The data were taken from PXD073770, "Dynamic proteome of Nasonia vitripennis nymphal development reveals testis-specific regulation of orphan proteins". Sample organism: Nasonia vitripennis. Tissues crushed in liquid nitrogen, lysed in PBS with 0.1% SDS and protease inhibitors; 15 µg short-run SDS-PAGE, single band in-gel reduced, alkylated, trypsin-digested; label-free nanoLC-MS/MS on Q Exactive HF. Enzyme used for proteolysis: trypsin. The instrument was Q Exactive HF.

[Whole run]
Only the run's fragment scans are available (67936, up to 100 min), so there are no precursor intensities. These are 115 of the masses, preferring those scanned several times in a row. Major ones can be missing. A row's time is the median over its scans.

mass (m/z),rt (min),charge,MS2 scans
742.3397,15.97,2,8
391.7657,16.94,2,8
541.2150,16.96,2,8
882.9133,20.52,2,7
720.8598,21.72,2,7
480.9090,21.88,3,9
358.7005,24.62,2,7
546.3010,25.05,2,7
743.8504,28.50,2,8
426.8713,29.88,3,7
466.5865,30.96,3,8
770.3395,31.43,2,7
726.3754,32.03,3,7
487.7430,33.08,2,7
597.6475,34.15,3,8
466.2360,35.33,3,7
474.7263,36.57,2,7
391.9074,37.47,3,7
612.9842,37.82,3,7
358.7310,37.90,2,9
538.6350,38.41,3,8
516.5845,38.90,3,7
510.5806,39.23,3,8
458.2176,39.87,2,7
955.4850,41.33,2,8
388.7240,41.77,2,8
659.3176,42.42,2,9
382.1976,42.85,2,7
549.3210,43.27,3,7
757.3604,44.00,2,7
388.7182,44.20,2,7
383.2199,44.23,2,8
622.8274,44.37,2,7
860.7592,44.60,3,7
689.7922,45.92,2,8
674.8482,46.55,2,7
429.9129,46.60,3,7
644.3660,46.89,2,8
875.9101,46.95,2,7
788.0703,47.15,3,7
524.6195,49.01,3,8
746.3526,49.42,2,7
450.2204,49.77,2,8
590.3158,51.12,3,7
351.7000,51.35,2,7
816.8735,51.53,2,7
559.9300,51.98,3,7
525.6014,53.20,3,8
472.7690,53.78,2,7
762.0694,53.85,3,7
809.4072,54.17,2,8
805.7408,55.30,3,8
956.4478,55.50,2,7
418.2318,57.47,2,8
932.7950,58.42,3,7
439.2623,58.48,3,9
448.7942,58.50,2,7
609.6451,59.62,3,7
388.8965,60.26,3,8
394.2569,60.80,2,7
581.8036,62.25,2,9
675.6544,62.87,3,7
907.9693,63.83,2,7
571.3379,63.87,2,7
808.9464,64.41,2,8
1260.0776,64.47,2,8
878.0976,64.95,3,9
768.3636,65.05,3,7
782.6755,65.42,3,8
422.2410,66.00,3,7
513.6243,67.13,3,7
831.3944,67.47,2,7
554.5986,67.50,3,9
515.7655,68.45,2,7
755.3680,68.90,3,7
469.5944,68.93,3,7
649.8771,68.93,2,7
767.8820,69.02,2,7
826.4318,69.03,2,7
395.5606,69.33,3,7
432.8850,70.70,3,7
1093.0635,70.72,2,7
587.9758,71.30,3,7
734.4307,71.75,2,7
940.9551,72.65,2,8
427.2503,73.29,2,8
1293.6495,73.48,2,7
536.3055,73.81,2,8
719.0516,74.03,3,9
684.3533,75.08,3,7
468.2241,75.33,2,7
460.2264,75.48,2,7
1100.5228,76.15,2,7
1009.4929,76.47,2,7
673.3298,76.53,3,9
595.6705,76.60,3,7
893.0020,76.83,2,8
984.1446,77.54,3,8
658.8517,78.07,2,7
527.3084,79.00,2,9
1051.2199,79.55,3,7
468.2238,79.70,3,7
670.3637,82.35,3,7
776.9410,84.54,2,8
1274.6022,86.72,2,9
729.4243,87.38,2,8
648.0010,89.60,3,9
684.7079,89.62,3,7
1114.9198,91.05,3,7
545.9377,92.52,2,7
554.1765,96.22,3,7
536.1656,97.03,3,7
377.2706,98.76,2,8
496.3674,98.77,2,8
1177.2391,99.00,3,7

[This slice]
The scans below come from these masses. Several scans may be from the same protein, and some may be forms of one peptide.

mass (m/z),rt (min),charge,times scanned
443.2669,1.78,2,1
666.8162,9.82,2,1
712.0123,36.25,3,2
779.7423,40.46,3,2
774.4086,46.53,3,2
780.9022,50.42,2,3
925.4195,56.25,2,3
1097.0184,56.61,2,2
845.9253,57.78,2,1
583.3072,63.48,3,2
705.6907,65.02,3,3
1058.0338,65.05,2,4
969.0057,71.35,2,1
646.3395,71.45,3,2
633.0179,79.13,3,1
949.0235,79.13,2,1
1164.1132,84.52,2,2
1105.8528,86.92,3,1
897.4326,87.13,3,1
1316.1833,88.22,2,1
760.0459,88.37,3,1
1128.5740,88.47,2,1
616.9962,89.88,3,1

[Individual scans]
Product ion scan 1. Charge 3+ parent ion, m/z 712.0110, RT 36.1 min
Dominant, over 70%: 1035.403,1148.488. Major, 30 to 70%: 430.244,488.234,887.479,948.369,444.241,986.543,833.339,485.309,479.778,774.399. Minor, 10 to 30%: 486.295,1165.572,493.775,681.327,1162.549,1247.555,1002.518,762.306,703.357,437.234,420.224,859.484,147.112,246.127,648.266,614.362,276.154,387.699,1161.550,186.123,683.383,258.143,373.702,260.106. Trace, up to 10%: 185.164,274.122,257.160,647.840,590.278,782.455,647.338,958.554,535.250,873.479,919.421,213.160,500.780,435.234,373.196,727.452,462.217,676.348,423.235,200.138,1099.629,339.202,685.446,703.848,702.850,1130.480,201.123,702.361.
Likeliest peptide: RKETVC(cam)IVLSDANC(cam)PDEK [99%]
Source protein: vesicle-fusing ATPase (A0A7M7G6V3)
Annotated peaks: 147.112 (y1), 276.154 (y2), 488.234 (y4), 648.266 (y5), 762.306 (y6), 833.339 (y7), 948.369 (y8), 1035.403 (y9), 1148.488 (y10), 1247.555 (y11), 614.362 (b5), 774.399 (b6), 387.699 (b6++), 887.479 (b7), 444.241 (b7++), 986.543 (b8), 493.775 (b8++), 1099.629 (b9), 258.143 (y2-H2O), 1130.480 (y10-H2O), 435.234 (b7-H2O++), 859.484 (a7), 958.554 (a8), 185.164 (internal-IV-CO), 201.123 (internal-TV), 213.160 (internal-IV), 246.127 (internal-C(cam)I-CO), 260.106 (internal-VC(cam)), 274.122 (internal-C(cam)I)

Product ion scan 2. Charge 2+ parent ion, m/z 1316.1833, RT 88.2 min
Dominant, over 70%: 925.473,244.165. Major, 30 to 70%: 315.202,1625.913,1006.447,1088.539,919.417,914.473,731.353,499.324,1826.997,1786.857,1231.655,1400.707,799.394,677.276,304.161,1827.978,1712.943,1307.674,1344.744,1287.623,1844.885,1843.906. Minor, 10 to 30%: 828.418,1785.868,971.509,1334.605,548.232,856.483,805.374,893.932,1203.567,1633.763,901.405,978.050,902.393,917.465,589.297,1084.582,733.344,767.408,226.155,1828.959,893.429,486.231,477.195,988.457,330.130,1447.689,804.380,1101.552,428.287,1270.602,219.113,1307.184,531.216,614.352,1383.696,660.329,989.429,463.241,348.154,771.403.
Likeliest peptide: AFEEAEKNSPAIIFIDELDAIAPK [99%]
Source protein: vesicle-fusing ATPase (A0A7M7G6V3)
Annotated peaks: 244.165 (y2), 315.202 (y3), 428.287 (y4), 499.324 (y5), 614.352 (y6), 856.483 (y8), 971.509 (y9), 1084.582 (y10), 1231.655 (y11), 1344.744 (y12), 1625.913 (y15), 1712.943 (y16), 1826.997 (y17), 978.050 (y18++), 219.113 (b2), 348.154 (b3), 477.195 (b4), 548.232 (b5), 677.276 (b6), 805.374 (b7), 919.417 (b8), 1006.447 (b9), 1287.623 (b12), 1400.707 (b13), 226.155 (y2-H2O), 901.405 (b8-H2O), 902.393 (b8-NH3), 989.429 (b9-NH3), 1270.602 (b12-NH3), 1383.696 (b13-NH3), 1307.184 (prec-H2O++), 1307.674 (prec-NH3++), 330.130 (internal-EEA)
Probable co-eluting peptide: GANKDPIAFPVVSLYPDGNFPIGEIMDYPPAAGIDER, 3+, precursor 1315.99. Ions: 304.161 (y2), 486.231 (b5), 589.297 (y5), 660.329 (y6), 767.408 (b8), 828.418 (y8), 914.473 (b9), 925.473 (y9), 1088.539 (y10), 1203.567 (y11), 1334.605 (y12), 1447.689 (y13)

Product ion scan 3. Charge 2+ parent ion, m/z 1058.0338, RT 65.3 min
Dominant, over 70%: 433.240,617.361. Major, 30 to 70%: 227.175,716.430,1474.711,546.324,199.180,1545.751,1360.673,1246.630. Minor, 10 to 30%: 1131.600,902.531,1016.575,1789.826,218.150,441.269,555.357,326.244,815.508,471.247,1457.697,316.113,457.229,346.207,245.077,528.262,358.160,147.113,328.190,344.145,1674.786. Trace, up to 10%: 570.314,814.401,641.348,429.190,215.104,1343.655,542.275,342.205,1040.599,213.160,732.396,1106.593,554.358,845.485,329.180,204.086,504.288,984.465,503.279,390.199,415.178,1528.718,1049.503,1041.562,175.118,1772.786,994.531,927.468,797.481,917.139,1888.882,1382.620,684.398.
Likeliest peptide: LLVDEANNDDNSVVALSQAK [99%]
Source protein: vesicle-fusing ATPase (A0A7M7G6V3)
Annotated peaks: 147.113 (y1), 218.150 (y2), 346.207 (y3), 433.240 (y4), 546.324 (y5), 617.361 (y6), 716.430 (y7), 902.531 (y9), 1016.575 (y10), 1131.600 (y11), 1246.630 (y12), 1360.673 (y13), 1474.711 (y14), 1545.751 (y15), 1674.786 (y16), 1789.826 (y17), 1888.882 (y18), 227.175 (b2), 326.244 (b3), 441.269 (b4), 570.314 (b5), 641.348 (b6), 984.465 (b9), 329.180 (y3-NH3), 797.481 (y8-H2O), 1343.655 (y13-NH3), 1457.697 (y14-NH3), 1528.718 (y15-NH3), 1772.786 (y17-NH3), 1382.620 (b13-NH3), 199.180 (a2), 213.160 (internal-LV), 215.104 (internal-VD), 245.077 (internal-DE), 316.113 (internal-DEA), 344.145 (internal-VDE), 457.229 (internal-LVDE)

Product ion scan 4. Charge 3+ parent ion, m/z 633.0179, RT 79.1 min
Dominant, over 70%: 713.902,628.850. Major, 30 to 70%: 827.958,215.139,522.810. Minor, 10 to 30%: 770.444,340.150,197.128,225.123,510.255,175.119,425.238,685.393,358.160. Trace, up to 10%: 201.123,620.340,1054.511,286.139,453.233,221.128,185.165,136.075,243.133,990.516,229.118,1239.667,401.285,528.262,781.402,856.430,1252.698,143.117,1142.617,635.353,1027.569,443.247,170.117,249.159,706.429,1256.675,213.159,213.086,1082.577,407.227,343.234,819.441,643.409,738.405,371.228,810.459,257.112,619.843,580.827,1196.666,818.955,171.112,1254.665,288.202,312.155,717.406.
Likeliest peptide: EIDIGIPDSTGRLEILR [99%]
Source protein: vesicle-fusing ATPase (A0A7M7G6V3)
Annotated peaks: 175.119 (y1), 288.202 (y2), 401.285 (y3), 643.409 (y5), 522.810 (y9++), 628.850 (y11++), 685.393 (y12++), 713.902 (y13++), 770.444 (y14++), 827.958 (y15++), 243.133 (b2), 358.160 (b3), 528.262 (b5), 738.405 (b7), 1142.617 (y10-NH3), 1239.667 (y11-NH3), 619.843 (y11-H2O++), 620.340 (y11-NH3++), 818.955 (y15-H2O++), 819.441 (y15-NH3++), 225.123 (b2-H2O), 340.150 (b3-H2O), 453.233 (b4-H2O), 510.255 (b5-H2O), 215.139 (a2), 143.117 (internal-IG-CO), 171.112 (internal-IG), 201.123 (internal-ID-CO), 213.086 (internal-PD), 229.118 (internal-ID), 286.139 (internal-DIG)

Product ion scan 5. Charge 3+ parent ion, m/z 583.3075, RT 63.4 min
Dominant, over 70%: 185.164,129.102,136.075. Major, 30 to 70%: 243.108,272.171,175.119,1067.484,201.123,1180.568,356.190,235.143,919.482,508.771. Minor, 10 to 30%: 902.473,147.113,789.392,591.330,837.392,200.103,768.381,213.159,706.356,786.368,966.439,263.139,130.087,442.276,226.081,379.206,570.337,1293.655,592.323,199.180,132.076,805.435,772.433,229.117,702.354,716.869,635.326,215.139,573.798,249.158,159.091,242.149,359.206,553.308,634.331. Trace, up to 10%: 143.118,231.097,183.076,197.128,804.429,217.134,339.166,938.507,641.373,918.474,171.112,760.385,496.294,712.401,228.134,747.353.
Likeliest peptide: VINQILTEMDGMGAKK [99%]
Source protein: vesicle-fusing ATPase (A0A7M7G6V3)
Annotated peaks: 147.113 (y1), 591.330 (y6), 706.356 (y7), 837.392 (y8), 966.439 (y9), 1067.484 (y10), 1180.568 (y11), 1293.655 (y12), 768.381 (y14++), 213.159 (b2), 129.102 (y1-H2O), 130.087 (y1-NH3), 702.354 (y13-H2O++), 185.164 (a2), 356.190 (internal-INQ)

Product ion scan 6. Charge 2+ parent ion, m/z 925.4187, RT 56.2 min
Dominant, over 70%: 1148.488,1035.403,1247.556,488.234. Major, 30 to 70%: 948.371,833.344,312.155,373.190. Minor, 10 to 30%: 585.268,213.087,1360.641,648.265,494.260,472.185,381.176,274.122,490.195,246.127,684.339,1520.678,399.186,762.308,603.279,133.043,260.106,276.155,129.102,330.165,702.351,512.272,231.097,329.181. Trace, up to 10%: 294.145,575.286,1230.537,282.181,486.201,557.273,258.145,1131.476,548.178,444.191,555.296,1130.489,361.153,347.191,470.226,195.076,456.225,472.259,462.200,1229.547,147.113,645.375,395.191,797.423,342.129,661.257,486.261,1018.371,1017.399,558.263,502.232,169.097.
Against scan 1, the neutral mass is about 284.19 Da lighter. The peaks in common include scan 1's y4, y5, y6, y7, y8, y9, y10 and y11. Moved by the same mass: scan 1's b5 to 330.165 (b3 here), b7 to 603.279 (b5 here), b8 to 702.351 (b6 here).
Likeliest peptide: ETVC(cam)IVLSDANC(cam)PDEK [99%]
Source protein: vesicle-fusing ATPase (A0A7M7G6V3)
Annotated peaks: 147.113 (y1), 276.155 (y2), 488.234 (y4), 648.265 (y5), 762.308 (y6), 833.344 (y7), 948.371 (y8), 1035.403 (y9), 1148.488 (y10), 1247.556 (y11), 1360.641 (y12), 1520.678 (y13), 231.097 (b2), 330.165 (b3), 490.195 (b4), 603.279 (b5), 702.351 (b6), 129.102 (y1-H2O), 258.145 (y2-H2O), 470.226 (y4-H2O), 1017.399 (y9-H2O), 1018.371 (y9-NH3), 1229.547 (y11-H2O), 1230.537 (y11-NH3), 213.087 (b2-H2O), 312.155 (b3-H2O), 472.185 (b4-H2O), 585.268 (b5-H2O), 684.339 (b6-H2O), 797.423 (b7-H2O), 462.200 (a4), 575.286 (a5), 246.127 (internal-C(cam)I-CO), 260.106 (internal-VC(cam)), 274.122 (internal-C(cam)I), 342.129 (internal-PDE), 361.153 (internal-TVC(cam)), 373.190 (internal-VC(cam)I), 472.259 (internal-VC(cam)IV), 133.043 (immonium C(cam))

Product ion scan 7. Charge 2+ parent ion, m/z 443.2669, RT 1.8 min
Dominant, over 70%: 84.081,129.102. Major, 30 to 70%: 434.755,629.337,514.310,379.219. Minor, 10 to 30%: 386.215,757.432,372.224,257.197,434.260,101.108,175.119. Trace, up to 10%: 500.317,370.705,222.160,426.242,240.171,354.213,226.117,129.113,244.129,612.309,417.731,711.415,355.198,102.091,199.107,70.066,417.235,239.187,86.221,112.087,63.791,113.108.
Likeliest peptide: KKDKPNR [99%]
Source protein: vesicle-fusing ATPase (A0A7M7G6V3)
Annotated peaks: 175.119 (y1), 386.215 (y3), 514.310 (y4), 629.337 (y5), 757.432 (y6), 379.219 (y6++), 257.197 (b2), 372.224 (b3), 500.317 (b4), 711.415 (b6), 612.309 (y5-NH3), 370.705 (y6-NH3++), 239.187 (b2-H2O), 240.171 (b2-NH3), 354.213 (b3-H2O), 355.198 (b3-NH3), 101.108 (a1), 434.260 (prec-H2O++), 434.755 (prec-NH3++), 244.129 (internal-KD), 70.066 (immonium P), 84.081 (immonium K-NH3), 112.087 (immonium R-NH3), 129.113 (immonium R)

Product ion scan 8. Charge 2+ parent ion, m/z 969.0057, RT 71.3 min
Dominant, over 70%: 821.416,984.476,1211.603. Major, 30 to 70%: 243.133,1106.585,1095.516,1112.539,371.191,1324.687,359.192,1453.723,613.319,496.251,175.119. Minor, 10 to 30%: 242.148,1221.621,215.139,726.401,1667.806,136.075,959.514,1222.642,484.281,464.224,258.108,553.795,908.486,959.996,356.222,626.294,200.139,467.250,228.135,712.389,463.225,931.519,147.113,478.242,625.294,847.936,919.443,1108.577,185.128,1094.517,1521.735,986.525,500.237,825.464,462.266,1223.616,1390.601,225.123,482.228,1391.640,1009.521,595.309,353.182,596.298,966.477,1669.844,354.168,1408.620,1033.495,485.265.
Likeliest peptide: LELQELVQYPVEHPDK [99%]
Source protein: vesicle-fusing ATPase (A0A7M7G6V3)
Annotated peaks: 147.113 (y1), 359.192 (y3), 496.251 (y4), 625.294 (y5), 821.416 (y7), 984.476 (y8), 1112.539 (y9), 1211.603 (y10), 1324.687 (y11), 1453.723 (y12), 847.936 (y14++), 243.133 (b2), 356.222 (b3), 484.281 (b4), 613.319 (b5), 726.401 (b6), 825.464 (b7), 478.242 (y4-H2O), 966.477 (y8-H2O), 1094.517 (y9-H2O), 1095.516 (y9-NH3), 225.123 (b2-H2O), 467.250 (b4-NH3), 595.309 (b5-H2O), 596.298 (b5-NH3), 215.139 (a2), 959.996 (prec-H2O++), 200.139 (internal-VQ-CO), 228.135 (internal-VQ), 242.148 (internal-LQ), 258.108 (internal-QE), 353.182 (internal-ELQ-H2O), 371.191 (internal-ELQ), 500.237 (internal-ELQE), 136.075 (immonium Y)

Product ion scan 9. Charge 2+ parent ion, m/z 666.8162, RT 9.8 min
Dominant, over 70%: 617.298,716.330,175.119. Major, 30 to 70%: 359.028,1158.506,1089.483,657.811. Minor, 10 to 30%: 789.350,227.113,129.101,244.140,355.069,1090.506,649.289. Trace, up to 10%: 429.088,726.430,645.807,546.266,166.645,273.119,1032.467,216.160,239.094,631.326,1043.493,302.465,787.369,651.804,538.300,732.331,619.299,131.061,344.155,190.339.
Likeliest peptide: SRGGSVGDAGGAADR [99%]
Source protein: vesicle-fusing ATPase (A0A7M7G6V3)
Annotated peaks: 175.119 (y1), 546.266 (y6), 617.298 (y7), 732.331 (y8), 789.350 (y9), 1032.467 (y12), 1089.483 (y13), 244.140 (b2), 716.330 (b8), 787.369 (b9), 1043.493 (b13), 1158.506 (b14), 273.119 (y2-NH3), 344.155 (y3-NH3), 227.113 (b2-NH3), 657.811 (prec-H2O++)

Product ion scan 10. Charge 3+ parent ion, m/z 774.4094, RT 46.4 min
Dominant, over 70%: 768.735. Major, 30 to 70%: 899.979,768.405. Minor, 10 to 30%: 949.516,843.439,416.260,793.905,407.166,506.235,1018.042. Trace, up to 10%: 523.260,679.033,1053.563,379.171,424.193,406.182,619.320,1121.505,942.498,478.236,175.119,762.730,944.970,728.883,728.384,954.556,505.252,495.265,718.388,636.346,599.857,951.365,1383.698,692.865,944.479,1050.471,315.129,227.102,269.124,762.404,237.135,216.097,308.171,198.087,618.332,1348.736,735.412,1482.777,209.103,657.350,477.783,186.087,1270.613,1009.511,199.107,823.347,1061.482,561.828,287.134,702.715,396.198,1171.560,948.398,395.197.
Likeliest peptide: QSAHVIVMAATNRPNSIDGALR [99%]
Source protein: vesicle-fusing ATPase (A0A7M7G6V3)
Annotated peaks: 175.119 (y1), 416.260 (y4), 942.498 (y9), 657.350 (y12++), 692.865 (y13++), 728.384 (y14++), 793.905 (y15++), 843.439 (y16++), 899.979 (y17++), 949.516 (y18++), 1018.042 (y19++), 679.033 (y19+++), 1053.563 (y20++), 702.715 (y20+++), 216.097 (b2), 287.134 (b3), 424.193 (b4), 523.260 (b5), 636.346 (b6), 735.412 (b7), 198.087 (b2-H2O), 269.124 (b3-H2O), 406.182 (b4-H2O), 407.166 (b4-NH3), 505.252 (b5-H2O), 506.235 (b5-NH3), 618.332 (b6-H2O), 619.320 (b6-NH3), 718.388 (b7-NH3), 944.479 (b18-H2O++), 944.970 (b18-NH3++), 396.198 (a4), 495.265 (a5), 768.405 (prec-H2O+++), 768.735 (prec-NH3+++), 209.103 (internal-AH), 237.135 (internal-HV), 308.171 (internal-AHV), 728.883 (y14++ isotope)

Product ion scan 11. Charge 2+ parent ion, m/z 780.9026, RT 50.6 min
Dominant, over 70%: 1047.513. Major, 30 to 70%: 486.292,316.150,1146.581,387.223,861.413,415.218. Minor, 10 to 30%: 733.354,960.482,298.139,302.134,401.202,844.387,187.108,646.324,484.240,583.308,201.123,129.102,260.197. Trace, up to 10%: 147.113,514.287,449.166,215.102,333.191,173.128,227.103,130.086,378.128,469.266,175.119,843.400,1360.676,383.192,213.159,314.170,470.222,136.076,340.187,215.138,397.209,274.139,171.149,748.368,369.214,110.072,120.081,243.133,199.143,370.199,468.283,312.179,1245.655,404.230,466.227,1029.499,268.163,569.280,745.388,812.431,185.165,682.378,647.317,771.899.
Likeliest peptide: LSDVVSVQSC(cam)PEIK [99%]
Source protein: vesicle-fusing ATPase (A0A7M7G6V3)
Annotated peaks: 147.113 (y1), 260.197 (y2), 486.292 (y4), 646.324 (y5), 733.354 (y6), 861.413 (y7), 960.482 (y8), 1047.513 (y9), 1146.581 (y10), 1245.655 (y11), 1360.676 (y12), 201.123 (b2), 316.150 (b3), 415.218 (b4), 514.287 (b5), 129.102 (y1-H2O), 130.086 (y1-NH3), 468.283 (y4-H2O), 469.266 (y4-NH3), 843.400 (y7-H2O), 844.387 (y7-NH3), 1029.499 (y9-H2O), 298.139 (b3-H2O), 397.209 (b4-H2O), 583.308 (b6-H2O), 682.378 (b7-H2O), 173.128 (a2), 387.223 (a4), 771.899 (prec-H2O++), 171.149 (internal-VV-CO), 187.108 (internal-VS), 199.143 (internal-VV), 215.102 (internal-DV), 215.138 (internal-EI-CO), 227.103 (internal-PE), 243.133 (internal-EI), 302.134 (internal-SDV), 314.170 (internal-DVV), 340.187 (internal-PEI), 401.202 (internal-SDVV)

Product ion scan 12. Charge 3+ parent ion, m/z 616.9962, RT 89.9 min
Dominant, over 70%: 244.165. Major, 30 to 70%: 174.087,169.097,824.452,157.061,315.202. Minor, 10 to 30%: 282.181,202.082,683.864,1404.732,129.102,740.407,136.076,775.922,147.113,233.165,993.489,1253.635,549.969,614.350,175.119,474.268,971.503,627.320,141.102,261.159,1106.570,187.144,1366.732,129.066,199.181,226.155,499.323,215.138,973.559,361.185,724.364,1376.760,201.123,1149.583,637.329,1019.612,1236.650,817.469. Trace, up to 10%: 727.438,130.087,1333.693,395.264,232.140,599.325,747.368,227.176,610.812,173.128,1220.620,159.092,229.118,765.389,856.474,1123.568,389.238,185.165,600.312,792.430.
Relative to scan 2, this peptide measures about 782.39 Da lighter. The peaks in common include that scan's y2, y3, y5, y6 and y8.
Likeliest peptide: NSPAIIFIDELDAIAPK with a sodium ion in place of a proton (+21.982 Da) (unlocalised) [90%]
Source protein: vesicle-fusing ATPase (A0A7M7G6V3)
Annotated peaks: 147.113 (y1), 244.165 (y2), 315.202 (y3), 499.323 (y5), 614.350 (y6), 727.438 (y7), 856.474 (y8), 1106.570 (y10), 1253.635 (y11), 627.320 (y11++), 1366.732 (y12), 683.864 (y12++), 740.407 (y13++), 775.922 (y14++), 824.452 (y15++), 549.969 (y15+++), 202.082 (b2), 129.102 (y1-H2O), 130.087 (y1-NH3), 226.155 (y2-H2O), 174.087 (a2), 141.102 (internal-PA-CO), 169.097 (internal-PA), 199.181 (internal-II-CO), 201.123 (internal-LD-CO), 227.176 (internal-II), 229.118 (internal-LD), 233.165 (internal-IF-CO), 261.159 (internal-IF), 282.181 (internal-PAI), 395.264 (internal-PAII)

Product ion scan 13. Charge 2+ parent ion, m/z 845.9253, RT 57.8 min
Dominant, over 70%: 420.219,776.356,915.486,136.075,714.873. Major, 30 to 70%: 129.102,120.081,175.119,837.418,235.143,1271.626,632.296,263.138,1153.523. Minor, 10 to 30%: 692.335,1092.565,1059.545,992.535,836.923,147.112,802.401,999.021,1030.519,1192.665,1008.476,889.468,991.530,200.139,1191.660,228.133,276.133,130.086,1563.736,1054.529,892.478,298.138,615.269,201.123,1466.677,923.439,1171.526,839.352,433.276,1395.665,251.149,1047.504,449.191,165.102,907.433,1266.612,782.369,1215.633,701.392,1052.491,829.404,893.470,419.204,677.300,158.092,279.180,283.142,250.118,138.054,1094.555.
Likeliest peptide: FDREIDIGIPDSTGR [99%]
Source protein: vesicle-fusing ATPase (A0A7M7G6V3)
Annotated peaks: 175.119 (y1), 420.219 (y4), 632.296 (y6), 802.401 (y8), 915.486 (y9), 1030.519 (y10), 714.873 (y13++), 419.204 (b3), 776.356 (b6), 1059.545 (b9), 1271.626 (b11), 158.092 (y1-NH3), 615.269 (y6-NH3), 836.923 (prec-H2O++), 120.081 (immonium F)

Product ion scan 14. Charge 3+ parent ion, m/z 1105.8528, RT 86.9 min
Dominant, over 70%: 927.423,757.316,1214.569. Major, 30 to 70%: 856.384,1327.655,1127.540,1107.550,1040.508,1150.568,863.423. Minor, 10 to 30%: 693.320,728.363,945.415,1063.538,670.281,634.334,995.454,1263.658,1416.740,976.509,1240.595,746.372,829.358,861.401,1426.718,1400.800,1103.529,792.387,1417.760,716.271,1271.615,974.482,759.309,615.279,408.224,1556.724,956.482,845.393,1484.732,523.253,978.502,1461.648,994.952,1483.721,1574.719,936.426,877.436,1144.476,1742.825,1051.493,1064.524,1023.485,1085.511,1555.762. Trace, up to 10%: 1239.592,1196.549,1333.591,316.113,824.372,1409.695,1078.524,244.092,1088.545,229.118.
Likeliest peptide: EKM(ox)DLIDLEDDQIDAEVLSSLAVSM(ox)DNFK [99%]
Source protein: vesicle-fusing ATPase (A0A7M7G6V3)
Annotated peaks: 408.224 (y3), 523.253 (y4), 670.281 (y5), 757.316 (y6), 856.384 (y7), 927.423 (y8), 1040.508 (y9), 1127.540 (y10), 1214.569 (y11), 1327.655 (y12), 1426.718 (y13), 1555.762 (y14), 746.372 (b6), 861.401 (b7), 974.482 (b8), 1103.529 (b9), 1333.591 (b11), 1461.648 (b12), 1574.719 (b13), 945.415 (b16++), 994.952 (b17++), 1051.493 (b18++), 693.320 (y6-CH4SO), 792.387 (y7-CH4SO), 863.423 (y8-CH4SO), 976.509 (y9-CH4SO), 1023.485 (y9-NH3), 1063.538 (y10-CH4SO), 1150.568 (y11-CH4SO), 1196.549 (y11-H2O), 1263.658 (y12-CH4SO), 1409.695 (y13-NH3), 615.279 (b5-H2O), 728.363 (b6-H2O), 956.482 (b8-H2O), 1085.511 (b9-H2O), 1556.724 (b13-H2O), 1271.615 (b23-NH3++), 229.118 (internal-DL), 244.092 (internal-DQ), 316.113 (internal-DAE), 995.454 (b17++ isotope)

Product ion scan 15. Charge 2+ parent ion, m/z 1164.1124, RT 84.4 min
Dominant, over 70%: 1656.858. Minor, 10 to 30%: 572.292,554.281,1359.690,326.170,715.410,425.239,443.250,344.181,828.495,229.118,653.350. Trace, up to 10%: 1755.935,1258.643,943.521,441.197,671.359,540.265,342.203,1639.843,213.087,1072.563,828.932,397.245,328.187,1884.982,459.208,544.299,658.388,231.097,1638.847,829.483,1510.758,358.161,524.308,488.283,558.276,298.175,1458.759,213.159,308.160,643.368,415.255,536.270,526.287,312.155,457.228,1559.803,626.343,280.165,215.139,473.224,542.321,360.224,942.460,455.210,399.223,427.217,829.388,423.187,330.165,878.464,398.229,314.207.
Likeliest peptide: ETIVEVPTVTWEDIGGLQNVK [99%]
Source protein: vesicle-fusing ATPase (A0A7M7G6V3)
Annotated peaks: 360.224 (y3), 488.283 (y4), 658.388 (y6), 715.410 (y7), 828.495 (y8), 943.521 (y9), 1072.563 (y10), 1258.643 (y11), 1359.690 (y12), 1458.759 (y13), 1559.803 (y14), 1656.858 (y15), 828.932 (y15++), 1755.935 (y16), 878.464 (y16++), 1884.982 (y17), 231.097 (b2), 344.181 (b3), 443.250 (b4), 572.292 (b5), 671.359 (b6), 1638.847 (y15-H2O), 1639.843 (y15-NH3), 213.087 (b2-H2O), 326.170 (b3-H2O), 425.239 (b4-H2O), 554.281 (b5-H2O), 653.350 (b6-H2O), 415.255 (a4), 544.299 (a5), 643.368 (a6), 213.159 (internal-IV), 215.139 (internal-TI), 229.118 (internal-VE), 280.165 (internal-VPT-H2O), 298.175 (internal-VPT), 314.207 (internal-TIV), 328.187 (internal-VEV), 342.203 (internal-IVE), 358.161 (internal-EDI), 397.245 (internal-VPTV), 399.223 (internal-PTVT), 427.217 (internal-EVPT)

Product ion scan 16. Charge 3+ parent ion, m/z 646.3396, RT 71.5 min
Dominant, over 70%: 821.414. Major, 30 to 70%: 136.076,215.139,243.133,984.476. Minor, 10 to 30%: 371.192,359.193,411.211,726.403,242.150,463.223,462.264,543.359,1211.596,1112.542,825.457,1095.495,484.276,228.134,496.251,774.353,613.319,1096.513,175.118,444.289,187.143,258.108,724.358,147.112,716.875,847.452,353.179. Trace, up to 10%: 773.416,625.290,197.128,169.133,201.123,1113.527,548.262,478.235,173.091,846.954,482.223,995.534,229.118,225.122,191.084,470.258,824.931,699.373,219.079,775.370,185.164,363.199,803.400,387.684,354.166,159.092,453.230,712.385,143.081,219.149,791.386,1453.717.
The same neutral mass as scan 8, at another charge and at about the same time. Shared peaks include that scan's y3, y4, y5, y7, y8, y9, y10 and y12.
Likeliest peptide: LELQELVQYPVEHPDK [99%]
Source protein: vesicle-fusing ATPase (A0A7M7G6V3)
Annotated peaks: 147.112 (y1), 359.193 (y3), 496.251 (y4), 625.290 (y5), 724.358 (y6), 821.414 (y7), 411.211 (y7++), 984.476 (y8), 1112.542 (y9), 1211.596 (y10), 1453.717 (y12), 791.386 (y13++), 243.133 (b2), 484.276 (b4), 613.319 (b5), 726.403 (b6), 825.457 (b7), 478.235 (y4-H2O), 354.166 (y6-NH3++), 803.400 (y7-H2O), 1095.495 (y9-NH3), 548.262 (y9-NH3++), 225.122 (b2-H2O), 215.139 (a2), 169.133 (internal-PV-CO), 197.128 (internal-PV), 201.123 (internal-VE-CO), 228.134 (internal-VQ), 229.118 (internal-VE), 242.150 (internal-LQ), 258.108 (internal-QE), 353.179 (internal-ELQ-H2O), 371.192 (internal-ELQ), 470.258 (internal-QELV), 136.076 (immonium Y)

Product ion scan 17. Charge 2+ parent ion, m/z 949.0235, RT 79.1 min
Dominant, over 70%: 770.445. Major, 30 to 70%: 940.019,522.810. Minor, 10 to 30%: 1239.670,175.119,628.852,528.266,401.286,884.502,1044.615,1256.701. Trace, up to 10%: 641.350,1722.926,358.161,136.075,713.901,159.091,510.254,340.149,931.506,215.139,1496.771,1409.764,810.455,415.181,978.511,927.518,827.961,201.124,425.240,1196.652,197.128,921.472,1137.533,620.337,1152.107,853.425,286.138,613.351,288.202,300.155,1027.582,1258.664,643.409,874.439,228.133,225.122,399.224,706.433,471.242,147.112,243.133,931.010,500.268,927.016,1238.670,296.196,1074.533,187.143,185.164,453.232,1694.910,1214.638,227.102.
The same neutral mass as scan 4, in a different charge state and at about the same time. The peaks in common include that scan's y2, y3, y5, y9++, y11++, y13++, y14++ and y15++.
Likeliest peptide: EIDIGIPDSTGRLEILR [99%]
Source protein: vesicle-fusing ATPase (A0A7M7G6V3)
Annotated peaks: 175.119 (y1), 288.202 (y2), 401.286 (y3), 643.409 (y5), 1044.615 (y9), 522.810 (y9++), 1256.701 (y11), 628.852 (y11++), 713.901 (y13++), 770.445 (y14++), 827.961 (y15++), 884.502 (y16++), 243.133 (b2), 358.161 (b3), 471.242 (b4), 528.266 (b5), 641.350 (b6), 853.425 (b8), 1496.771 (b14), 1722.926 (b16), 1027.582 (y9-NH3), 1238.670 (y11-H2O), 1239.670 (y11-NH3), 620.337 (y11-NH3++), 1409.764 (y13-NH3), 225.122 (b2-H2O), 340.149 (b3-H2O), 453.232 (b4-H2O), 510.254 (b5-H2O), 215.139 (a2), 500.268 (a5), 613.351 (a6), 940.019 (prec-H2O++), 286.138 (internal-DIG), 399.224 (internal-IDIG)

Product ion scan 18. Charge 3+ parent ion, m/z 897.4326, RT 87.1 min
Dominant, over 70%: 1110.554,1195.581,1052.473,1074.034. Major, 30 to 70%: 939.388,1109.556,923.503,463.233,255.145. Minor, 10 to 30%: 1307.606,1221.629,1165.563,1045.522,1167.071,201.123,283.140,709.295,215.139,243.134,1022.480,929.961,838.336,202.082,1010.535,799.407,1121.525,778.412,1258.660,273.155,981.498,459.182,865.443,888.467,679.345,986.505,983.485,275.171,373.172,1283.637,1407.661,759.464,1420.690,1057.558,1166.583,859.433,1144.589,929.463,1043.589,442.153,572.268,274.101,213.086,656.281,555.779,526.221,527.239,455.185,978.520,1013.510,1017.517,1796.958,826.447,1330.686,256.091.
Likeliest peptide: GGSVGDAGGAADRVINQILTEMDGMGAK [99%]
Source protein: vesicle-fusing ATPase (A0A7M7G6V3)
Annotated peaks: 275.171 (y3), 463.233 (y5), 709.295 (y7), 838.336 (y8), 939.388 (y9), 1052.473 (y10), 1165.563 (y11), 1407.661 (y13), 888.467 (y16++), 981.498 (y18++), 1045.522 (y20++), 1074.034 (y21++), 1109.556 (y22++), 1167.071 (y23++), 1195.581 (y24++), 202.082 (b3), 1283.637 (b15), 201.123 (y2-NH3), 283.140 (b4-H2O), 455.185 (b6-H2O), 526.221 (b7-H2O), 527.239 (b13-H2O++), 215.139 (internal-LT)

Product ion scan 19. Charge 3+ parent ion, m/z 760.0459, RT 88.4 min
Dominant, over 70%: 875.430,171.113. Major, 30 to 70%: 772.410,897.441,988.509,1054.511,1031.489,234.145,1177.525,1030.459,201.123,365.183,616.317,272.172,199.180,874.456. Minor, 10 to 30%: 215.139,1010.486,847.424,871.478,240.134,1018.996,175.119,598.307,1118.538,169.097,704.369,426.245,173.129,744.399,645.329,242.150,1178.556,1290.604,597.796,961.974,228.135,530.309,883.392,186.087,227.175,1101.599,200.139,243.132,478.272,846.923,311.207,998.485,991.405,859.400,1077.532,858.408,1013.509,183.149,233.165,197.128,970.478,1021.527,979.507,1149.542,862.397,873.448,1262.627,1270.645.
Likeliest peptide: none found

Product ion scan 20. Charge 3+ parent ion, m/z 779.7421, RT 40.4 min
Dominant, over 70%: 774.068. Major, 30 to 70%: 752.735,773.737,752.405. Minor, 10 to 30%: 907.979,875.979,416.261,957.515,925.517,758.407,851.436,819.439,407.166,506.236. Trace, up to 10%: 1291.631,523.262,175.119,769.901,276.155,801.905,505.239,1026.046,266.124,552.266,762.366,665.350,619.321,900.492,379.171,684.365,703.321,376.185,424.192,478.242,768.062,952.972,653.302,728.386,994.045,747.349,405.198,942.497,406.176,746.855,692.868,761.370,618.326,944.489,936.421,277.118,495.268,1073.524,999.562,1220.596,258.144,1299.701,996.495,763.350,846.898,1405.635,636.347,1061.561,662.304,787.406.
Relative to scan 10, the neutral mass is about 16.00 Da heavier. Shared peaks include that scan's b4, b5, b6, y1, y4, y9, y13++ and y14++. Moved by the same mass, divided by the ion's charge: scan 10's y15++ to 801.905, y16++ to 851.436, y17++ to 907.979, y18++ to 957.515, y19++ to 1026.046.
Likeliest peptide: QSAHVIVM(ox)AATNRPNSIDGALR [99%]
Source protein: vesicle-fusing ATPase (A0A7M7G6V3)
Annotated peaks: 175.119 (y1), 416.261 (y4), 942.497 (y9), 692.868 (y13++), 728.386 (y14++), 801.905 (y15++), 851.436 (y16++), 907.979 (y17++), 957.515 (y18++), 1026.046 (y19++), 684.365 (y19+++), 1061.561 (y20++), 424.192 (b4), 523.262 (b5), 636.347 (b6), 769.901 (y15-CH4SO++), 819.439 (y16-CH4SO++), 875.979 (y17-CH4SO++), 925.517 (y18-CH4SO++), 994.045 (y19-CH4SO++), 407.166 (b4-NH3), 506.236 (b5-NH3), 619.321 (b6-NH3), 952.972 (b18-NH3++), 495.268 (a5), 758.407 (prec-CH4SO+++), 773.737 (prec-H2O+++), 774.068 (prec-NH3+++)

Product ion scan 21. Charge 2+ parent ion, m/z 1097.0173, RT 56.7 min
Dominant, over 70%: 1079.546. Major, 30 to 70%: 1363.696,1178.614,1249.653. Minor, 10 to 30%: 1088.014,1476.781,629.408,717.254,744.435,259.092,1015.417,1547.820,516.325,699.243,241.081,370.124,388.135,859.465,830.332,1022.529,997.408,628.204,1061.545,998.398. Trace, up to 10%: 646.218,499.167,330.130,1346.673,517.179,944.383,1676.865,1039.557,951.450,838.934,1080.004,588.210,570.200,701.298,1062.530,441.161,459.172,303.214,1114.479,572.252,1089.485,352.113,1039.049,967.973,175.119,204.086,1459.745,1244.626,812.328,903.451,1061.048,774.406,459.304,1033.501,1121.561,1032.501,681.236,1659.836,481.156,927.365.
Likeliest peptide: EEEEEALNAVGYDDIGGVRK [99%]
Source protein: vesicle-fusing ATPase (A0A7M7G6V3)
Annotated peaks: 303.214 (y2), 459.304 (y4), 516.325 (y5), 629.408 (y6), 744.435 (y7), 859.465 (y8), 1022.529 (y9), 1079.546 (y10), 1178.614 (y11), 1249.653 (y12), 1363.696 (y13), 1476.781 (y14), 1547.820 (y15), 774.406 (y15++), 1676.865 (y16), 838.934 (y16++), 903.451 (y17++), 967.973 (y18++), 1032.501 (y19++), 259.092 (b2), 388.135 (b3), 517.179 (b4), 646.218 (b5), 717.254 (b6), 830.332 (b7), 944.383 (b8), 1015.417 (b9), 1114.479 (b10), 1061.545 (y10-H2O), 1062.530 (y10-NH3), 1346.673 (y13-NH3), 1459.745 (y14-NH3), 1659.836 (y16-NH3), 241.081 (b2-H2O), 370.124 (b3-H2O), 499.167 (b4-H2O), 628.204 (b5-H2O), 699.243 (b6-H2O), 812.328 (b7-H2O), 927.365 (b8-NH3), 997.408 (b9-H2O), 998.398 (b9-NH3), 1088.014 (prec-H2O++), 330.130 (internal-EEA), 459.172 (internal-EEEA)

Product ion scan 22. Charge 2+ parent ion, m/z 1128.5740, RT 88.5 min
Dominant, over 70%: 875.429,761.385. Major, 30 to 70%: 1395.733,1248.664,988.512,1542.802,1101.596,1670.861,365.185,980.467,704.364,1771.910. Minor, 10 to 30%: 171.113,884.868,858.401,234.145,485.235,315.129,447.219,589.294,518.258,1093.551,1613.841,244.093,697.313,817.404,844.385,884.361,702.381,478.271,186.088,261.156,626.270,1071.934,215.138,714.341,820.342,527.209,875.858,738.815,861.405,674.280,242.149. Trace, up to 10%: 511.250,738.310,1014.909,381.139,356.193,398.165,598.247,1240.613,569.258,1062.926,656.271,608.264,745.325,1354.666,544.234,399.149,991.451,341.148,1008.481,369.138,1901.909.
Likeliest peptide: AVANETGAFFFLINGPEIMSK [99%]
Source protein: vesicle-fusing ATPase (A0A7M7G6V3)
Annotated peaks: 234.145 (y2), 365.185 (y3), 478.271 (y4), 704.364 (y6), 761.385 (y7), 875.429 (y8), 988.512 (y9), 1101.596 (y10), 1248.664 (y11), 1395.733 (y12), 1542.802 (y13), 1613.841 (y14), 1670.861 (y15), 1771.910 (y16), 171.113 (b2), 242.149 (b3), 356.193 (b4), 485.235 (b5), 714.341 (b8), 861.405 (b9), 1008.481 (b10), 858.401 (y8-NH3), 569.258 (b6-NH3), 697.313 (b8-NH3), 844.385 (b9-NH3), 991.451 (b10-NH3), 186.088 (internal-AN), 244.093 (internal-NE), 315.129 (internal-ANE), 398.165 (internal-NGPE)
Probable co-eluting peptide: EIDFQEHYHEFYEMENFIYDLAAGENK, 3+, precursor 1127.83. Ions: 261.156 (y2), 447.219 (y4), 518.258 (y5), 589.294 (y6), 702.381 (y7), 817.404 (y8), 980.467 (y9), 1093.551 (y10), 1240.613 (y11), 1354.666 (y12)

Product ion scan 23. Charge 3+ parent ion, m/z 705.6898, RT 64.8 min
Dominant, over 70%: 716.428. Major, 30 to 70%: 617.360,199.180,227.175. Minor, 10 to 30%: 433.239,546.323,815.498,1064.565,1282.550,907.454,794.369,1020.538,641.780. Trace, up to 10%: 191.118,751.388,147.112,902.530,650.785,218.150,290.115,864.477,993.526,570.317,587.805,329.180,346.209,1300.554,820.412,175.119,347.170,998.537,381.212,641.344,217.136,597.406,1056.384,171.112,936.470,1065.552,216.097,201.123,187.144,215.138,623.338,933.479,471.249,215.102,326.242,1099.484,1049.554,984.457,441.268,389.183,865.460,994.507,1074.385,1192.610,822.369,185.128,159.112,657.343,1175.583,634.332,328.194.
The same neutral mass as scan 3, in a different charge state. Recurring here: scan 3's y1, y2, y3, y4, y5, y6, y7 and y9.
Likeliest peptide: LLVDEANNDDNSVVALSQAK [99%]
Source protein: vesicle-fusing ATPase (A0A7M7G6V3)
Annotated peaks: 147.112 (y1), 218.150 (y2), 346.209 (y3), 433.239 (y4), 546.323 (y5), 617.360 (y6), 716.428 (y7), 815.498 (y8), 902.530 (y9), 227.175 (b2), 326.242 (b3), 441.268 (b4), 570.317 (b5), 641.344 (b6), 984.457 (b9), 1099.484 (b10), 1300.554 (b12), 201.123 (y2-NH3), 329.180 (y3-NH3), 623.338 (b6-H2O), 1282.550 (b12-H2O), 199.180 (a2), 171.112 (internal-VA), 185.128 (internal-AL), 215.102 (internal-VD), 216.097 (internal-SQ)

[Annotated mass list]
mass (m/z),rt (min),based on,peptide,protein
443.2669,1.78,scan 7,KKDKPNR,vesicle-fusing ATPase (A0A7M7G6V3)
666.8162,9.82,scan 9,SRGGSVGDAGGAADR,vesicle-fusing ATPase (A0A7M7G6V3)
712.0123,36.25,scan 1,RKETVC(cam)IVLSDANC(cam)PDEK,vesicle-fusing ATPase (A0A7M7G6V3)
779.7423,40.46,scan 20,QSAHVIVM(ox)AATNRPNSIDGALR,vesicle-fusing ATPase (A0A7M7G6V3)
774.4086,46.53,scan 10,QSAHVIVMAATNRPNSIDGALR,vesicle-fusing ATPase (A0A7M7G6V3)
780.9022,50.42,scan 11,LSDVVSVQSC(cam)PEIK,vesicle-fusing ATPase (A0A7M7G6V3)
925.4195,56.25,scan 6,ETVC(cam)IVLSDANC(cam)PDEK,vesicle-fusing ATPase (A0A7M7G6V3)
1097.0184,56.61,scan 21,EEEEEALNAVGYDDIGGVRK,vesicle-fusing ATPase (A0A7M7G6V3)
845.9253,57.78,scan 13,FDREIDIGIPDSTGR,vesicle-fusing ATPase (A0A7M7G6V3)
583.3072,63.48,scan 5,VINQILTEMDGMGAKK,vesicle-fusing ATPase (A0A7M7G6V3)
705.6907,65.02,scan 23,LLVDEANNDDNSVVALSQAK,vesicle-fusing ATPase (A0A7M7G6V3)
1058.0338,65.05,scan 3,LLVDEANNDDNSVVALSQAK,vesicle-fusing ATPase (A0A7M7G6V3)
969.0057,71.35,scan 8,LELQELVQYPVEHPDK,vesicle-fusing ATPase (A0A7M7G6V3)
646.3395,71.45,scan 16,LELQELVQYPVEHPDK,vesicle-fusing ATPase (A0A7M7G6V3)
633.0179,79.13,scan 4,EIDIGIPDSTGRLEILR,vesicle-fusing ATPase (A0A7M7G6V3)
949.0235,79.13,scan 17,EIDIGIPDSTGRLEILR,vesicle-fusing ATPase (A0A7M7G6V3)
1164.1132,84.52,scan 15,ETIVEVPTVTWEDIGGLQNVK,vesicle-fusing ATPase (A0A7M7G6V3)
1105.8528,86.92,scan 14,EKM(ox)DLIDLEDDQIDAEVLSSLAVSM(ox)DNFK,vesicle-fusing ATPase (A0A7M7G6V3)
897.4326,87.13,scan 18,GGSVGDAGGAADRVINQILTEMDGMGAK,vesicle-fusing ATPase (A0A7M7G6V3)
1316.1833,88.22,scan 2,AFEEAEKNSPAIIFIDELDAIAPK,vesicle-fusing ATPase (A0A7M7G6V3)
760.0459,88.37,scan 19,unknown,-
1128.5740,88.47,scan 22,AVANETGAFFFLINGPEIMSK,vesicle-fusing ATPase (A0A7M7G6V3)
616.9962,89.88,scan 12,NSPAIIFIDELDAIAPK with a sodium ion in place of a proton (+21.982 Da) (unlocalised),vesicle-fusing ATPase (A0A7M7G6V3)

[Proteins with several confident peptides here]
- Scans 1, 2, 3, 4, 5, 6, 7, 8, 9, 10, 11, 12, 13, 14, 15, 16, 17, 18, 20, 21, 22 and 23: 18 peptides of vesicle-fusing ATPase (A0A7M7G6V3). These scans cover residues 17-43, 62-79, 94-107, 190-209, 255-275, 287-310, 335-356, 361-380, 423-451, 464-500 and 583-613 of its 801 residues.